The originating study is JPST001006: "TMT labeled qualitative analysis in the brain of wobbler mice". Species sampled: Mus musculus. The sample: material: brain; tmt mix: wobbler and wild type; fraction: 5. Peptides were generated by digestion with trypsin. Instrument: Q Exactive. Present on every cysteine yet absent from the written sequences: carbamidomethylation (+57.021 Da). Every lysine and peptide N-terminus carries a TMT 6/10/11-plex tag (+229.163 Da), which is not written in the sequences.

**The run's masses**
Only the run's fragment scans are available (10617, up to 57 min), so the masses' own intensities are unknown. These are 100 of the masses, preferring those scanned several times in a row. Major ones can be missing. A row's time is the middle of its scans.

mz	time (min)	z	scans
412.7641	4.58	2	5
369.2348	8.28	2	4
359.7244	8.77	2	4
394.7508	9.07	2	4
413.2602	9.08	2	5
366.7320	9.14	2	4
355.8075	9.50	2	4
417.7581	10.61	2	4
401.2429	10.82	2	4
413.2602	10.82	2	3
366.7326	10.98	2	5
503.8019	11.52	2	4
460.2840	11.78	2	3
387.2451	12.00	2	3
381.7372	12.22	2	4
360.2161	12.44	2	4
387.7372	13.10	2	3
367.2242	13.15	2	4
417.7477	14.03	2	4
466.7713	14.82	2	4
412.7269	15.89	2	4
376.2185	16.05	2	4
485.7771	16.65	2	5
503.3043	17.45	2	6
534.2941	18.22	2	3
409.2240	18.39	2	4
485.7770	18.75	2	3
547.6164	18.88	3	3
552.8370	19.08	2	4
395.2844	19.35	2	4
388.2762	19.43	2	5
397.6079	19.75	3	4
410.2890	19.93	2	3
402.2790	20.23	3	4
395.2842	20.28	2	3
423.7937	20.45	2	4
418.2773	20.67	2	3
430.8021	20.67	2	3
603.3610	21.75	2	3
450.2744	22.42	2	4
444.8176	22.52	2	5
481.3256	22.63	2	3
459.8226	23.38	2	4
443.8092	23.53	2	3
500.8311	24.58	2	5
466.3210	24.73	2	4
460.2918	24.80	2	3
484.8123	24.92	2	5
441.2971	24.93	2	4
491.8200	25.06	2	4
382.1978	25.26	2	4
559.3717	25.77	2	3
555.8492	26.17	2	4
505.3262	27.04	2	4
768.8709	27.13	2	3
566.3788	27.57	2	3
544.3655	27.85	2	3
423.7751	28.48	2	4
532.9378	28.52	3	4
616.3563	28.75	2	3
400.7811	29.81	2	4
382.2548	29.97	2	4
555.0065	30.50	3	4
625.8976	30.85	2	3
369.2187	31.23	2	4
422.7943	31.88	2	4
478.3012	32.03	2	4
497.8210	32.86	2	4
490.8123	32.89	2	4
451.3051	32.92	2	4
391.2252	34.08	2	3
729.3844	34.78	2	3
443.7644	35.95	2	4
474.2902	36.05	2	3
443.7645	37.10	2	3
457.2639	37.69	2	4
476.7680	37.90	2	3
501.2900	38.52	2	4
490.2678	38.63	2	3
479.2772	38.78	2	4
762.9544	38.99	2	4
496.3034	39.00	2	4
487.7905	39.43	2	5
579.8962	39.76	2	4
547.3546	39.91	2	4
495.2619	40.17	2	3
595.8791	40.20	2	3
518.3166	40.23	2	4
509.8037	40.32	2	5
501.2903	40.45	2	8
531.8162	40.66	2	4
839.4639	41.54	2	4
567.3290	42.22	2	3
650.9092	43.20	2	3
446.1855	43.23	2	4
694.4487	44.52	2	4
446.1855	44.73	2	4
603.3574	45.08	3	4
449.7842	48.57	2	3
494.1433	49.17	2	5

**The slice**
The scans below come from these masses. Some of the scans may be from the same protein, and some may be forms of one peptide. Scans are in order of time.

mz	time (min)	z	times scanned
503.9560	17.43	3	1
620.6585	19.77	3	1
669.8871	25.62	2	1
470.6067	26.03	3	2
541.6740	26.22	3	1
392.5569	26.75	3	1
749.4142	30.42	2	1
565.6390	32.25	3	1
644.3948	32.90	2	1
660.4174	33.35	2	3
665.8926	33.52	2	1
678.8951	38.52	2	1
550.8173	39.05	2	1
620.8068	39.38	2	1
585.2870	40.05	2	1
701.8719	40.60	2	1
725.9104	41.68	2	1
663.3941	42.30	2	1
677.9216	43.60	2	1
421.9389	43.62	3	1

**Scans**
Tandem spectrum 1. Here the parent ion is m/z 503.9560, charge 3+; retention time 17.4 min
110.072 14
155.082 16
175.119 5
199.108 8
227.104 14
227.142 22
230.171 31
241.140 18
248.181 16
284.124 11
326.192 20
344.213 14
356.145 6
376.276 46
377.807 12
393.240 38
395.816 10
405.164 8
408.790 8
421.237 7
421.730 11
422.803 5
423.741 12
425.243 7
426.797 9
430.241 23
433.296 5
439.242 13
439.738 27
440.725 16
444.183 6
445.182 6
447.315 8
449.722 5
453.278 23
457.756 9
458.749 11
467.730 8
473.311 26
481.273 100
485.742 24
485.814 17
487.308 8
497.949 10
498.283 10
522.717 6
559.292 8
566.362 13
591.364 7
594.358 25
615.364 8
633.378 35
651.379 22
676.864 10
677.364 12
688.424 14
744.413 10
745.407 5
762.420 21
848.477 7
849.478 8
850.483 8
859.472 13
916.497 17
Marked peaks:
ion	m/z
y1	376.276
y3	633.378
y4	762.420
y5	859.472
y5++	430.241
y6	916.497
y6++	458.749
b2	344.213
b3	481.273
b3++	241.140
b4	594.358
b5	651.379
b5++	326.192
b7++	439.242
y2-NH3	487.308
y3-H2O	615.364
y4-H2O	744.413
y5-H2O++	421.237
y5-NH3++	421.730
a3	453.278
a4	566.362
precursor-H2O+++	497.949
precursor-NH3+++	498.283
int GP	155.082
int PE-CO	199.108
int PE	227.104
int GPE	284.124
int PEE	356.145
imm H	110.072
whole tag	230.171
Call: GGHIGPEEQK
Certainty: strong
Source protein: Ras and Rab interactor 1 (Rin1, Q921Q7)

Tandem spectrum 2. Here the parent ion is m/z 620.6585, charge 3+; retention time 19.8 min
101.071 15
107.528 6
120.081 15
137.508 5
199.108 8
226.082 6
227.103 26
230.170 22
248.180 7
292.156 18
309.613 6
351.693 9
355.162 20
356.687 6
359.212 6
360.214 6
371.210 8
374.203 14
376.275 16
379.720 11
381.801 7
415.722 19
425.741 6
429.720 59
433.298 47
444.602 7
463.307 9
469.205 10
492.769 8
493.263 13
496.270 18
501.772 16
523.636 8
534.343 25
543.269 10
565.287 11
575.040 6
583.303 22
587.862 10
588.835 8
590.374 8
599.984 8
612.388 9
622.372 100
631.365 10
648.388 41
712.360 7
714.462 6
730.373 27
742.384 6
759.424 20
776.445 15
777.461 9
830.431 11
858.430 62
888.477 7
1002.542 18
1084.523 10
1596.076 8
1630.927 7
Marked peaks:
ion	m/z
y1	376.275
y2	433.298
y3	534.343
y4	648.388
y5	776.445
y7	1002.542
y7++	501.772
b1	359.212
b2	496.270
b3	583.303
b3++	292.156
b4	730.373
b5	858.430
b5++	429.720
b7	1084.523
y4-NH3	631.365
y5-NH3	759.424
y5-H2O++	379.720
y7-H2O++	492.769
y7-NH3++	493.263
y11-H2O++	742.384
b3-H2O	565.287
b4-H2O	712.360
b4-H2O++	356.687
a5	830.431
int PE-CO	199.108
int PE	227.103
int QPE	355.162
int PEQN	469.205
imm Q	101.071
imm F	120.081
whole tag	230.170
Call: EHSFQPEQNTGK
Certainty: very strong
Source protein: WD repeat-containing protein 18 (Wdr18, Q4VBE8)

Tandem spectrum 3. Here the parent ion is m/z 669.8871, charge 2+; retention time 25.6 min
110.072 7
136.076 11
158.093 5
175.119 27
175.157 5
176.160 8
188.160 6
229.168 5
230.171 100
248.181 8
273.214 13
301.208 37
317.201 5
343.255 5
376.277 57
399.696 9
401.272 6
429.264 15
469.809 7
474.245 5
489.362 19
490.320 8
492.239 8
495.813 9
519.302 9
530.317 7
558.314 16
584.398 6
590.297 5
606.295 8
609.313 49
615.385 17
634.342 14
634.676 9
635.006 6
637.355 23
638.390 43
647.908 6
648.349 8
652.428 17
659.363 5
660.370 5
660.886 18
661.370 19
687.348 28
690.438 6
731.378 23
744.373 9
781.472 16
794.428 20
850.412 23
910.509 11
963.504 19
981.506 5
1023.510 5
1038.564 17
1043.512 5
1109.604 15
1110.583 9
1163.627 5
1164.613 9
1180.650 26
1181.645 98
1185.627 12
Marked peaks:
ion	m/z
y1	376.277
y2	489.362
y3	652.428
y4	781.472
y5	910.509
y6	1038.564
b1	301.208
b2	429.264
b3	558.314
b4	687.348
b5	850.412
b6	963.504
a1	273.214
a2	401.272
a3	530.317
a4	659.363
precursor-H2O++	660.886
precursor-NH3++	661.370
imm Y	136.076
whole tag	230.171
Call: AQEEYIK
Certainty: very strong
Source protein: Fructose-bisphosphate aldolase A (Aldoa, P05064)

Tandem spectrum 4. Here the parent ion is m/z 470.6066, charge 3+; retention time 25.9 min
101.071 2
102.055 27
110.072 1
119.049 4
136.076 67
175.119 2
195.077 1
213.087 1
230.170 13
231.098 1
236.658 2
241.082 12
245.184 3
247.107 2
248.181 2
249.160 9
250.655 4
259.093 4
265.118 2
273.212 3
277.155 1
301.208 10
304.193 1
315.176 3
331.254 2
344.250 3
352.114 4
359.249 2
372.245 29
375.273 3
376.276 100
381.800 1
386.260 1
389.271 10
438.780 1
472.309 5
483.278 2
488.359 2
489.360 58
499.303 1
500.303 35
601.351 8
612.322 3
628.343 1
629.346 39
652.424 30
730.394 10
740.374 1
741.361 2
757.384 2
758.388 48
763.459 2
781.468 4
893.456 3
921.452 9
Compared with scan 3, the neutral mass is about 71.04 Da heavier. Recurring here: scan 3's b1, y1, y2, y3 and y4. Moved by the same mass: that scan's b2 to 500.303 (b3 here), b3 to 629.346 (b4 here), b4 to 758.388 (b5 here), b5 to 921.452 (b6 here).
Marked peaks:
ion	m/z
y1	376.276
y2	489.360
y2++	245.184
y3	652.424
y4	781.468
b1	301.208
b2	372.245
b3	500.303
b4	629.346
b5	758.388
b6	921.452
y1-NH3	359.249
y4-H2O	763.459
b3-NH3	483.278
b4-NH3	612.322
b5-H2O	740.374
b5-NH3	741.361
a1	273.212
a2	344.250
a3	472.309
a4	601.351
a5	730.394
a6	893.456
int EE-CO	231.098
int EE-H2O	241.082
int YI-CO	249.160
int EE	259.093
int YI	277.155
imm Q	101.071
imm E	102.055
imm Y	136.076
whole tag	230.170
Call: AAQEEYIK
Certainty: very strong
Source protein: Fructose-bisphosphate aldolase A (Aldoa, P05064)

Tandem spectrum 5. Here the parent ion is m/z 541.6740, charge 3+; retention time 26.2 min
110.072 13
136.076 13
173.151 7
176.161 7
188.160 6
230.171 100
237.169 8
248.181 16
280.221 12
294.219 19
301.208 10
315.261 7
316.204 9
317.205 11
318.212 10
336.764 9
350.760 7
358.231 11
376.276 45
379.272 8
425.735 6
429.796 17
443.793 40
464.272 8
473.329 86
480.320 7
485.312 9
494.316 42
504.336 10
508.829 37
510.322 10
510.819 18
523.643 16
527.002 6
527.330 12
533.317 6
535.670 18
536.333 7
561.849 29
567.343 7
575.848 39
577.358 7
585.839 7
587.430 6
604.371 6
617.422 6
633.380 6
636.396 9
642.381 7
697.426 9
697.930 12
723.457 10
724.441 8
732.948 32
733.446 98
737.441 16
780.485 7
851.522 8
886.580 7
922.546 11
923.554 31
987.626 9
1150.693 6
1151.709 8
Marked peaks:
ion	m/z
y1	376.276
y2	473.329
y2++	237.169
y3	636.396
y4	737.441
b1	587.430
b1++	294.219
b2++	350.760
b3++	379.272
b4	886.580
b4++	443.793
b5	987.626
b5++	494.316
b6	1150.693
b6++	575.848
b5-H2O++	485.312
precursor-H2O+++	535.670
imm Y	136.076
whole tag	230.171
Call: KLGETYPK
Certainty: very strong
Source protein: Aminopeptidase B (Rnpep, Q8VCT3)

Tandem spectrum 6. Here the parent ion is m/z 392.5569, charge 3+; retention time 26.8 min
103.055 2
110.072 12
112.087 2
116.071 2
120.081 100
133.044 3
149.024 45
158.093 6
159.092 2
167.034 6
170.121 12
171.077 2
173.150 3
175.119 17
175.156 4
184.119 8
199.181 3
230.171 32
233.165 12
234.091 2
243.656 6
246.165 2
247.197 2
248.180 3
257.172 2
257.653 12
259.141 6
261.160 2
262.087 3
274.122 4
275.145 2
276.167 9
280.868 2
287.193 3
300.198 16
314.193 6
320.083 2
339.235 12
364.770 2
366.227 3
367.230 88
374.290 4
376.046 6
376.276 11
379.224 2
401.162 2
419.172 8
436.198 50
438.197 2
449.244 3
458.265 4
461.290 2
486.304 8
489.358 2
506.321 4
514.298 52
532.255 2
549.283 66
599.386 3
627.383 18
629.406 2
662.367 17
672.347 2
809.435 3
Marked peaks:
ion	m/z
y1	175.119
y2	276.167
y3	436.198
y4	549.283
y4++	275.145
y5	662.367
y6	809.435
b1	367.230
b1++	184.119
b2	514.298
b2++	257.653
b3	627.383
b3++	314.193
y1-NH3	158.093
y2-NH3	259.141
y3-NH3	419.172
y4-NH3	532.255
a1	339.235
a2	486.304
a3	599.386
int FL-CO	233.165
int CT-CO	234.091
int FL	261.160
int CT	262.087
int IC	274.122
imm H	110.072
imm R-NH3	112.087
imm F	120.081
imm C(cam)	133.044
whole tag	230.171
Call: HFLICTR
Certainty: very strong
Source protein: Ras-specific guanine nucleotide-releasing factor 2 (Rasgrf2, P70392)

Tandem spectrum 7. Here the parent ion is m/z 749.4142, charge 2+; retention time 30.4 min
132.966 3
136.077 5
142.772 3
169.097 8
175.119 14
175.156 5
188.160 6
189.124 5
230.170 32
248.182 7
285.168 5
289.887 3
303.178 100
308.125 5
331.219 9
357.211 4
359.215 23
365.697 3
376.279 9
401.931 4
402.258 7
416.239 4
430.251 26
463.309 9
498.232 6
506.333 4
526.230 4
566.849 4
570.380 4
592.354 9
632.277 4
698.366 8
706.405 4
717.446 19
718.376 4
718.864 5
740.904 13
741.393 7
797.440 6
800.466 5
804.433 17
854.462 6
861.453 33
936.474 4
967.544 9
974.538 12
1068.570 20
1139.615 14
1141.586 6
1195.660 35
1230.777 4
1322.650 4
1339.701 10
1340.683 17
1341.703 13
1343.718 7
Marked peaks:
ion	m/z
y1	175.119
y2	303.178
y7	800.466
y10	1068.570
y11	1139.615
b1	359.215
b2	430.251
b5	698.366
b6	797.440
b7	854.462
b8	967.544
b10	1195.660
y2-H2O	285.168
a1	331.219
a2	402.258
precursor-NH3++	740.904
int AP	169.097
whole tag	230.170
Call: EAPGNVGLLDQR
Certainty: very strong
Source protein: Acetylcholinesterase (Ache, P21836)

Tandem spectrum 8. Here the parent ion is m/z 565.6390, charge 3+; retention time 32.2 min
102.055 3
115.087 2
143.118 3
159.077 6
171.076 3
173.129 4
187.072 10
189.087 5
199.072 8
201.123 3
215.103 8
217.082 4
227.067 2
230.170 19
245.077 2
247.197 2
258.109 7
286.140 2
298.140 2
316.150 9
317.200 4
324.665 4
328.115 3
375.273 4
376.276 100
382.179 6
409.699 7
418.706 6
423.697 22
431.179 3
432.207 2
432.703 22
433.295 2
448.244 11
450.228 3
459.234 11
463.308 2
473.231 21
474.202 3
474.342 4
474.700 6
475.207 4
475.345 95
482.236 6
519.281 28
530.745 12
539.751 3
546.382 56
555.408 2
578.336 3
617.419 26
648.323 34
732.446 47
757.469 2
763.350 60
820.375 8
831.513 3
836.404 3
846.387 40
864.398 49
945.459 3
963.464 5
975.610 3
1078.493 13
Marked peaks:
ion	m/z
y1	376.276
y2	475.345
y3	546.382
y4	617.419
y5	732.446
y6	831.513
b1	317.200
b2	448.244
b3	519.281
b4	648.323
b5	763.350
b6	864.398
b7	963.464
b8	1078.493
b6-H2O	846.387
b7-H2O	945.459
a6	836.404
int DA-CO	159.077
int TV-CO	173.129
int DA	187.072
int DT-CO	189.087
int DT-H2O	199.072
int TV	201.123
int VD	215.103
int DT	217.082
int ED-H2O	227.067
int ED	245.077
int DAA	258.109
int VDA	286.140
int DTV-H2O	298.140
int DTV	316.150
int DTVD	431.179
imm E	102.055
whole tag	230.170
Call: SMAEDTVDAAVK
Certainty: very strong
Source protein: Glycerol-3-phosphate dehydrogenase, mitochondrial (Gpd2, Q64521)

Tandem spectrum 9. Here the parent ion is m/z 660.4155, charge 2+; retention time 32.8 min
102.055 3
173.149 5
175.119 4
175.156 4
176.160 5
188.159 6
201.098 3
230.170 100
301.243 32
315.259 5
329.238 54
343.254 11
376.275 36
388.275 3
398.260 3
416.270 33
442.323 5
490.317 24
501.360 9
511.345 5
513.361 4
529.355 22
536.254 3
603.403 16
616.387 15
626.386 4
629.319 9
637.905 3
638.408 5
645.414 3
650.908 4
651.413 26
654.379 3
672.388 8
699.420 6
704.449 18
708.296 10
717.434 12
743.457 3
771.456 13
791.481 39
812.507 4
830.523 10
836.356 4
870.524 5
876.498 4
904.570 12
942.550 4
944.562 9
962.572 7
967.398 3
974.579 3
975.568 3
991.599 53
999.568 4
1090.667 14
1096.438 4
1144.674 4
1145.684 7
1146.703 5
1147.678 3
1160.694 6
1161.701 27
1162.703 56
Marked peaks:
ion	m/z
y1	376.275
y2	490.317
y3	603.403
y4	704.449
y5	791.481
y6	904.570
y7	991.599
b1	329.238
b2	416.270
b3	529.355
b4	616.387
b5	717.434
b6	830.523
b7	944.562
y7-NH3	974.579
b2-H2O	398.260
b3-H2O	511.345
b5-H2O	699.420
b6-H2O	812.507
a1	301.243
a2	388.275
a3	501.360
precursor-H2O++	651.413
whole tag	230.170
Call: VSISTLNK
Certainty: very strong
Source protein: Neuronal growth regulator 1 (Negr1, Q80Z24)

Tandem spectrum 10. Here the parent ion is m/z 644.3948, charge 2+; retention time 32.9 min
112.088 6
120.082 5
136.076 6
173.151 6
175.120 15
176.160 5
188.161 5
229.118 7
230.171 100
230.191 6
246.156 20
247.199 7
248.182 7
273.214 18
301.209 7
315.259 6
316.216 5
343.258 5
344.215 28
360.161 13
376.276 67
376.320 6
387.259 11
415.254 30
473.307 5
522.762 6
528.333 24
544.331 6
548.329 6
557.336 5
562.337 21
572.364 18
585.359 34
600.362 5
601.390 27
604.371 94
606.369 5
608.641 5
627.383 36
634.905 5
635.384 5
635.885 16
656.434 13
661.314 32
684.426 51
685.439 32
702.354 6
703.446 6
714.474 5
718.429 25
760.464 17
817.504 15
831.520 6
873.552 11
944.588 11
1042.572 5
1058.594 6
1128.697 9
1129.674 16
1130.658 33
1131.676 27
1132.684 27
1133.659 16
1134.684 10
Marked peaks:
ion	m/z
y1	376.276
y3	604.371
y4	703.446
y5	760.464
y6	873.552
y7	944.588
b1	344.215
b2	415.254
b3	528.333
b4	585.359
b5	684.426
a1	316.216
a2	387.259
a5	656.434
precursor-H2O++	635.384
precursor-NH3++	635.885
whole tag	230.171
Call: NALGVPMK
Certainty: very strong
Source protein: Intermembrane lipid transfer protein VPS13C (Vps13c, Q8BX70)

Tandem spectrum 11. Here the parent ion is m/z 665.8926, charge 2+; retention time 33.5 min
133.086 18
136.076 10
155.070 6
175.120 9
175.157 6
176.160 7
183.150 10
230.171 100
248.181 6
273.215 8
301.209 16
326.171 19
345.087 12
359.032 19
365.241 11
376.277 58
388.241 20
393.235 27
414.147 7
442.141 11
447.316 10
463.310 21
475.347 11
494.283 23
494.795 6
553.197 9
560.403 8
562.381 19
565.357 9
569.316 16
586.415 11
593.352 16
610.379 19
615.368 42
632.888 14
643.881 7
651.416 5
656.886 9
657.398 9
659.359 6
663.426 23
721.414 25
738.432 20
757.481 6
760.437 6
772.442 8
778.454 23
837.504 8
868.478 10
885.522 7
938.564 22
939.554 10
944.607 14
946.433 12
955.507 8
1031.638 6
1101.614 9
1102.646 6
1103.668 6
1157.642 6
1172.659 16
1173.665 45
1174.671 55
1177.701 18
Marked peaks:
ion	m/z
y1	376.277
y2	463.310
y3	610.379
y4	738.432
y5	837.504
y6	938.564
b1	393.235
b2	494.283
b3	593.352
b4	721.414
b5	868.478
b6	955.507
a1	365.241
a3	565.357
precursor-H2O++	656.886
imm Y	136.076
whole tag	230.171
Call: YTVQFSK
Certainty: very strong
Source protein: Cell division cycle and apoptosis regulator protein 1 (Ccar1, Q8CH18)

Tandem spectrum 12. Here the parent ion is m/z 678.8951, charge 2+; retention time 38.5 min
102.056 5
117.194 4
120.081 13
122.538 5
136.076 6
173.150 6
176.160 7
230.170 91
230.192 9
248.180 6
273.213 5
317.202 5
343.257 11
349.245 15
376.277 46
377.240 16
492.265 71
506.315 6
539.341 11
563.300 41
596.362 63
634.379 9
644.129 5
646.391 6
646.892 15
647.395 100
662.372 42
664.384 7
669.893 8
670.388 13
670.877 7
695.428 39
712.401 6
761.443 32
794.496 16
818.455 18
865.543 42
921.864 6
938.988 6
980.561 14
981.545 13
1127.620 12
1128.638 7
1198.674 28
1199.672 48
Marked peaks:
ion	m/z
y1	376.277
y2	539.341
y3	596.362
y4	695.428
y5	794.496
y6	865.543
y7	980.561
b1	377.240
b2	492.265
b3	563.300
b4	662.372
b5	761.443
b6	818.455
a1	349.245
a4	634.379
precursor-H2O++	669.893
precursor-NH3++	670.388
imm F	120.081
imm Y	136.076
whole tag	230.170
Call: FDAVVGYK
Certainty: very strong
Source protein: Estradiol 17-beta-dehydrogenase 11 (Hsd17b11, Q9EQ06)

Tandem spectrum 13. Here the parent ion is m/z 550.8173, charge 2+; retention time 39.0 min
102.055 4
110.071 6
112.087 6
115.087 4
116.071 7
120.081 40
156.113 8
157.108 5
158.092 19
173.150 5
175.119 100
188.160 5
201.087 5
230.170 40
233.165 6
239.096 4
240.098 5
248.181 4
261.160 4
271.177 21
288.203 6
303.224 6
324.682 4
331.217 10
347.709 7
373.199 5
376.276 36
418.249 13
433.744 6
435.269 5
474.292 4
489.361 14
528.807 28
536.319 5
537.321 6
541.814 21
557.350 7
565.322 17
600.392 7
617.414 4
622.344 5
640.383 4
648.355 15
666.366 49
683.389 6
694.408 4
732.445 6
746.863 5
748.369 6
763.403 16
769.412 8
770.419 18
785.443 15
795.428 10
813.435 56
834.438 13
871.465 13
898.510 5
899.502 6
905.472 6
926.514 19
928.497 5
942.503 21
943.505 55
Marked peaks:
ion	m/z
y1	175.119
y2	288.203
y3	435.269
y4	536.319
y5	683.389
y6	770.419
b1	331.217
b2	418.249
b3	565.322
b4	666.366
b5	813.435
b6	926.514
y1-H2O	157.108
y1-NH3	158.092
y2-NH3	271.177
b4-H2O	648.355
b5-H2O	795.428
a1	303.224
a3	537.321
a5	785.443
precursor-H2O++	541.814
int FL-CO	233.165
int FL	261.160
imm R-NH3	112.087
imm F	120.081
whole tag	230.170
Call: TSFTFLR
Certainty: very strong
Source protein: [Pyruvate dehydrogenase (acetyl-transferring)] kinase isozyme 2, mitochondrial (Pdk2, Q9JK42)

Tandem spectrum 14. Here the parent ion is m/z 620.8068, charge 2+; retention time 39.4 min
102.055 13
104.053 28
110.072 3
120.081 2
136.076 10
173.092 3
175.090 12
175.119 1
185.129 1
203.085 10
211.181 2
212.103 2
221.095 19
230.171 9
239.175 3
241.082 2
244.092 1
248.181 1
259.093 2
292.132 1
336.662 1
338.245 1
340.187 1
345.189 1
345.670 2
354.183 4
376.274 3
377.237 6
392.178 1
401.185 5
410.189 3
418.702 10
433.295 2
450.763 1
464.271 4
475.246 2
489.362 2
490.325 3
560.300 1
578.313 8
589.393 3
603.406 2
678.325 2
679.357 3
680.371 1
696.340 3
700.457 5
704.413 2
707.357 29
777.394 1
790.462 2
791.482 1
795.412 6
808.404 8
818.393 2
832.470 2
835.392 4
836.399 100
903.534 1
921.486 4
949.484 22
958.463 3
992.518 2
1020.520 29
Marked peaks:
ion	m/z
y2	221.095
y3	292.132
b1	377.237
b2	464.271
b3	578.313
b4	707.357
b5	836.399
b6	949.484
b7	1020.520
y2-H2O	203.085
b3-H2O	560.300
b5-H2O	818.393
a4	679.357
a5	808.404
a6	921.486
a7	992.518
int IA	185.129
int EE-H2O	241.082
int NE	244.092
int EE	259.093
imm E	102.055
imm M	104.053
imm F	120.081
whole tag	230.171
Call: FSNEEIAMA
Certainty: very strong
Source protein: Fructose-bisphosphate aldolase A (Aldoa, P05064)

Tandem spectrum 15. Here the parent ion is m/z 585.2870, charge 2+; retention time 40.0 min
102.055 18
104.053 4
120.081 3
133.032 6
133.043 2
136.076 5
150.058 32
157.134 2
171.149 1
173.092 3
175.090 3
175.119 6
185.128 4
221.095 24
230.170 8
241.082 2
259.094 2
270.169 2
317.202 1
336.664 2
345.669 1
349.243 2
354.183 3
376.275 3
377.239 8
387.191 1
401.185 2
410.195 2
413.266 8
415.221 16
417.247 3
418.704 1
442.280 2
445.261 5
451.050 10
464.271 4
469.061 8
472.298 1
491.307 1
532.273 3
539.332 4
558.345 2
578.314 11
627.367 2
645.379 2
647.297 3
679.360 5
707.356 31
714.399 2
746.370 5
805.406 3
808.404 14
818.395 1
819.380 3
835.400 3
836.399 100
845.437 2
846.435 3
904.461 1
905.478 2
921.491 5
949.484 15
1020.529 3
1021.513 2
Compared with scan 14, the neutral mass is about 71.04 Da lighter. The peaks in common include scan 14's b1, b2, b3, b4, b5, b6 and b7. Shifted by that mass: scan 14's y2 to 150.058 (y1 here), y3 to 221.095 (y2 here).
Marked peaks:
ion	m/z
y1	150.058
y2	221.095
b1	377.239
b2	464.271
b3	578.314
b4	707.356
b5	836.399
b6	949.484
b7	1020.529
b5-H2O	818.395
b5-NH3	819.380
a1	349.243
a4	679.360
a5	808.404
a6	921.491
int IA-CO	157.134
int IA	185.128
int EE-H2O	241.082
int EE	259.094
imm E	102.055
imm M	104.053
imm F	120.081
whole tag	230.170
Call: FSNEEIAM
Certainty: very strong
Source protein: Fructose-bisphosphate aldolase A (Aldoa, P05064)

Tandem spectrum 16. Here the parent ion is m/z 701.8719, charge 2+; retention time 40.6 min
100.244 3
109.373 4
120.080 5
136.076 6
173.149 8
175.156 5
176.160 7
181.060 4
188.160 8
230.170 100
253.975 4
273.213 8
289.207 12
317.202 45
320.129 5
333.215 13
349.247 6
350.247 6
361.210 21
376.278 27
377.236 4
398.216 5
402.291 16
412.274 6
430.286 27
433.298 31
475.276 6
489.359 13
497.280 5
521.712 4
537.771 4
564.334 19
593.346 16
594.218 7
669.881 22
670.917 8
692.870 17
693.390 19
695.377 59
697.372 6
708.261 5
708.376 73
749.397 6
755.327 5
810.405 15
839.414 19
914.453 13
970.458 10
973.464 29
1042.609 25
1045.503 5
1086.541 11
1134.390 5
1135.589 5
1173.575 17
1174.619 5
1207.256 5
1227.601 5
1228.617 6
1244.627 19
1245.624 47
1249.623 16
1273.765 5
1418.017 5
Marked peaks:
ion	m/z
y1	376.278
y2	433.298
y3	564.334
y4	695.377
y5	810.405
y6	973.464
y7	1086.541
b1	317.202
b2	430.286
b3	593.346
b4	708.376
b5	839.414
b6	970.458
b2-H2O	412.274
a1	289.207
a2	402.291
precursor-H2O++	692.870
imm Y	136.076
whole tag	230.170
Call: SIYDMMGK
Certainty: very strong
Source protein: A-type potassium channel modulatory protein KCNIP2 (Kcnip2, Q9JJ69)

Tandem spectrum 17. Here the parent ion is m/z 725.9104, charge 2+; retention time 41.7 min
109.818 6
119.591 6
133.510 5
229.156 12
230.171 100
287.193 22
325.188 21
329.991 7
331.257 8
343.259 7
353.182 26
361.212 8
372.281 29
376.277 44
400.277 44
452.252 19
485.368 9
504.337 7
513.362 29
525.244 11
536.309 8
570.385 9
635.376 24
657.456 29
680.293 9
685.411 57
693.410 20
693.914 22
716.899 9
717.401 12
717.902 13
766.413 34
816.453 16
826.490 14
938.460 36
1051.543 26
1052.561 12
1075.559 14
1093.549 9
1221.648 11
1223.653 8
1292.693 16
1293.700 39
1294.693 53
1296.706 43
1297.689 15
Marked peaks:
ion	m/z
y1	376.277
y2	504.337
y3	635.376
y4	766.413
y6	938.460
y7	1051.543
b1	287.193
b2	400.277
b3	513.362
b4	570.385
b5	685.411
b6	816.453
b8	1075.559
a2	372.281
a3	485.368
precursor-NH3++	717.401
whole tag	230.171
precursor-NH3++ isotope	717.902
Call: GIIGDMMQK
Certainty: very strong
Source protein: CUE domain-containing protein 2 (Cuedc2, Q9CXX9)

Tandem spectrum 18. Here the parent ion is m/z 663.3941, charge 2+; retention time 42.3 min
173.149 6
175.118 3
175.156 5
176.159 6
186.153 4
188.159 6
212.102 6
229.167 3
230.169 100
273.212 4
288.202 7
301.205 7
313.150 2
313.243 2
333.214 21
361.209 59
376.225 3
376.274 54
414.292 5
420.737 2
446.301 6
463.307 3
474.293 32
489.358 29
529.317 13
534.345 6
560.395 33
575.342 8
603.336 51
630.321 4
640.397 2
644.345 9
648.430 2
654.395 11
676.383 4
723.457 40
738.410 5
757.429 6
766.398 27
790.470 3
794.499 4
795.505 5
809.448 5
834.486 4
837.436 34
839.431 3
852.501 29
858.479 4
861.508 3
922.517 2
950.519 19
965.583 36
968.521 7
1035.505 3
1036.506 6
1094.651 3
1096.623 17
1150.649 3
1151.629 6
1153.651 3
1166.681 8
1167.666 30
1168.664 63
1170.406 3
Marked peaks:
ion	m/z
y1	376.274
y2	489.358
y3	560.395
y4	723.457
y5	852.501
y6	965.583
b1	361.209
b2	474.293
b3	603.336
b4	766.398
b5	837.436
b6	950.519
y5-H2O	834.486
a1	333.214
a2	446.301
a3	575.342
precursor-H2O++	654.395
whole tag	230.169
Call: MLEYALK
Certainty: very strong
Source protein: Striatin (Strn, O55106) (or a close relative)
Likely interfering peptide: ALDFIASK/2 at m/z 661.91, with b2 414.292, y2 463.307, b3 529.317, y3 534.345, b4 676.383, y5 794.499

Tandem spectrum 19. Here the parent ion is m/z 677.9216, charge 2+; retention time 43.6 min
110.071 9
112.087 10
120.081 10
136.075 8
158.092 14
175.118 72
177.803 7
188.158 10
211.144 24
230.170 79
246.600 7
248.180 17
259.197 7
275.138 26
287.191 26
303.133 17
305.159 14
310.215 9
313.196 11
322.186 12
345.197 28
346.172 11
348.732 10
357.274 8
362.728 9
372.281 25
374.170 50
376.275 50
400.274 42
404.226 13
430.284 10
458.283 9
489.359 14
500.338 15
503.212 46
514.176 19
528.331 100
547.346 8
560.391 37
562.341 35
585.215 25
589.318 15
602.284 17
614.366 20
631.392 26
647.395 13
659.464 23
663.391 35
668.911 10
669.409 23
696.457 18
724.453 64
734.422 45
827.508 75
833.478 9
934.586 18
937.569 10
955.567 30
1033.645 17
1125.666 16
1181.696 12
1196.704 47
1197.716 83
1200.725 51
Marked peaks:
ion	m/z
y1	175.118
y2	322.186
y5	631.392
y7	827.508
y8	955.567
b1	287.191
b2	400.274
b3	528.331
b5	724.453
b7	934.586
b8	1033.645
y1-NH3	158.092
y2-NH3	305.159
y3-NH3	404.226
y5-NH3	614.366
a1	259.197
a2	372.281
a3	500.338
a5	696.457
precursor-H2O++	668.911
precursor-NH3++	669.409
imm R-NH3	112.087
imm F	120.081
whole tag	230.170
Call: GLQPVPIVFR
Certainty: very strong
Source protein: Pyruvate dehydrogenase E1 component subunit beta, mitochondrial (Pdhb, Q9D051)

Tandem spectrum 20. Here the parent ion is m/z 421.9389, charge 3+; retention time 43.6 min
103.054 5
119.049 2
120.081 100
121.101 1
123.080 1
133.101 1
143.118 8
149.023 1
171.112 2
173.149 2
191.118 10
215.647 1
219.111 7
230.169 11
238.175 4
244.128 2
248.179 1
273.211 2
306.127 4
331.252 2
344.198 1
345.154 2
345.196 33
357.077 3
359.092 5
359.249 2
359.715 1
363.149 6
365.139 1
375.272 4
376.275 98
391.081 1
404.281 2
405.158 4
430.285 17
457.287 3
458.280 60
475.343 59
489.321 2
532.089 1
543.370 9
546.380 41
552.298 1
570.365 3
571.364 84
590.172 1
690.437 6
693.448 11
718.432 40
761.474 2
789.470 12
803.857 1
Marked peaks:
ion	m/z
y1	376.275
y2	475.343
y2++	238.175
y3	546.380
y4	693.448
b1	345.196
b2	458.280
b3	571.364
b4	718.432
b5	789.470
y1-NH3	359.249
a2	430.285
a3	543.370
a4	690.437
a5	761.474
int AV-CO	143.118
int AV	171.112
int FA-CO	191.118
int FA	219.111
imm F	120.081
whole tag	230.169
Call: DIIFAVK
Certainty: very strong
Source protein: Pyruvate dehydrogenase E1 component subunit beta, mitochondrial (Pdhb, Q9D051)

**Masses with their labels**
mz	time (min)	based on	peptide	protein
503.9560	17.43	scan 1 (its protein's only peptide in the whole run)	GGHIGPEEQK	Rin1 (rests on one peptide)
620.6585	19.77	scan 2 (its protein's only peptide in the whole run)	EHSFQPEQNTGK	Wdr18 (rests on one peptide)
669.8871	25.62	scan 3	AQEEYIK	Aldoa
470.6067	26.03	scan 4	AAQEEYIK	Aldoa
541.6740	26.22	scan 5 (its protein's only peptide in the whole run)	KLGETYPK	Rnpep (rests on one peptide)
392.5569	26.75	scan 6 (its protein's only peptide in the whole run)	HFLICTR	Rasgrf2 (rests on one peptide)
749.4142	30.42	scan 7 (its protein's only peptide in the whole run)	EAPGNVGLLDQR	Ache (rests on one peptide)
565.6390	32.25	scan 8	SMAEDTVDAAVK	Gpd2
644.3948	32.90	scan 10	NALGVPMK	Vps13c
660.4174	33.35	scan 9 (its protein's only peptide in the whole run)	VSISTLNK	Negr1 (rests on one peptide)
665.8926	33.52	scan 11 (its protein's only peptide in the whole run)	YTVQFSK	Ccar1 (rests on one peptide)
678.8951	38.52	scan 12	FDAVVGYK	Hsd17b11
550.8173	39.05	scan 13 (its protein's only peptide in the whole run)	TSFTFLR	Pdk2 (rests on one peptide)
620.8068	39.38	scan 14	FSNEEIAMA	Aldoa
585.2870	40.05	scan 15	FSNEEIAM	Aldoa
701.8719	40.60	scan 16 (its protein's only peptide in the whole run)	SIYDMMGK	Kcnip2 (rests on one peptide)
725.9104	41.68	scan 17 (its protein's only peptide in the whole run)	GIIGDMMQK	Cuedc2 (rests on one peptide)
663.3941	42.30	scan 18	MLEYALK	Strn (or a close relative)
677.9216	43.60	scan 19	GLQPVPIVFR	Pdhb
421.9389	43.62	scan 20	DIIFAVK	Pdhb

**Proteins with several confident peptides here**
- Scans 3, 4, 14 and 15: 4 peptides of Fructose-bisphosphate aldolase A (Aldoa, P05064). These scans cover residues 244-252 and 323-330 of its 364 residues.
- Scans 19 and 20: 2 peptides of Pyruvate dehydrogenase E1 component subunit beta, mitochondrial (Pdhb, Q9D051). These scans cover residues 136-145 and 348-354 of its 359 residues.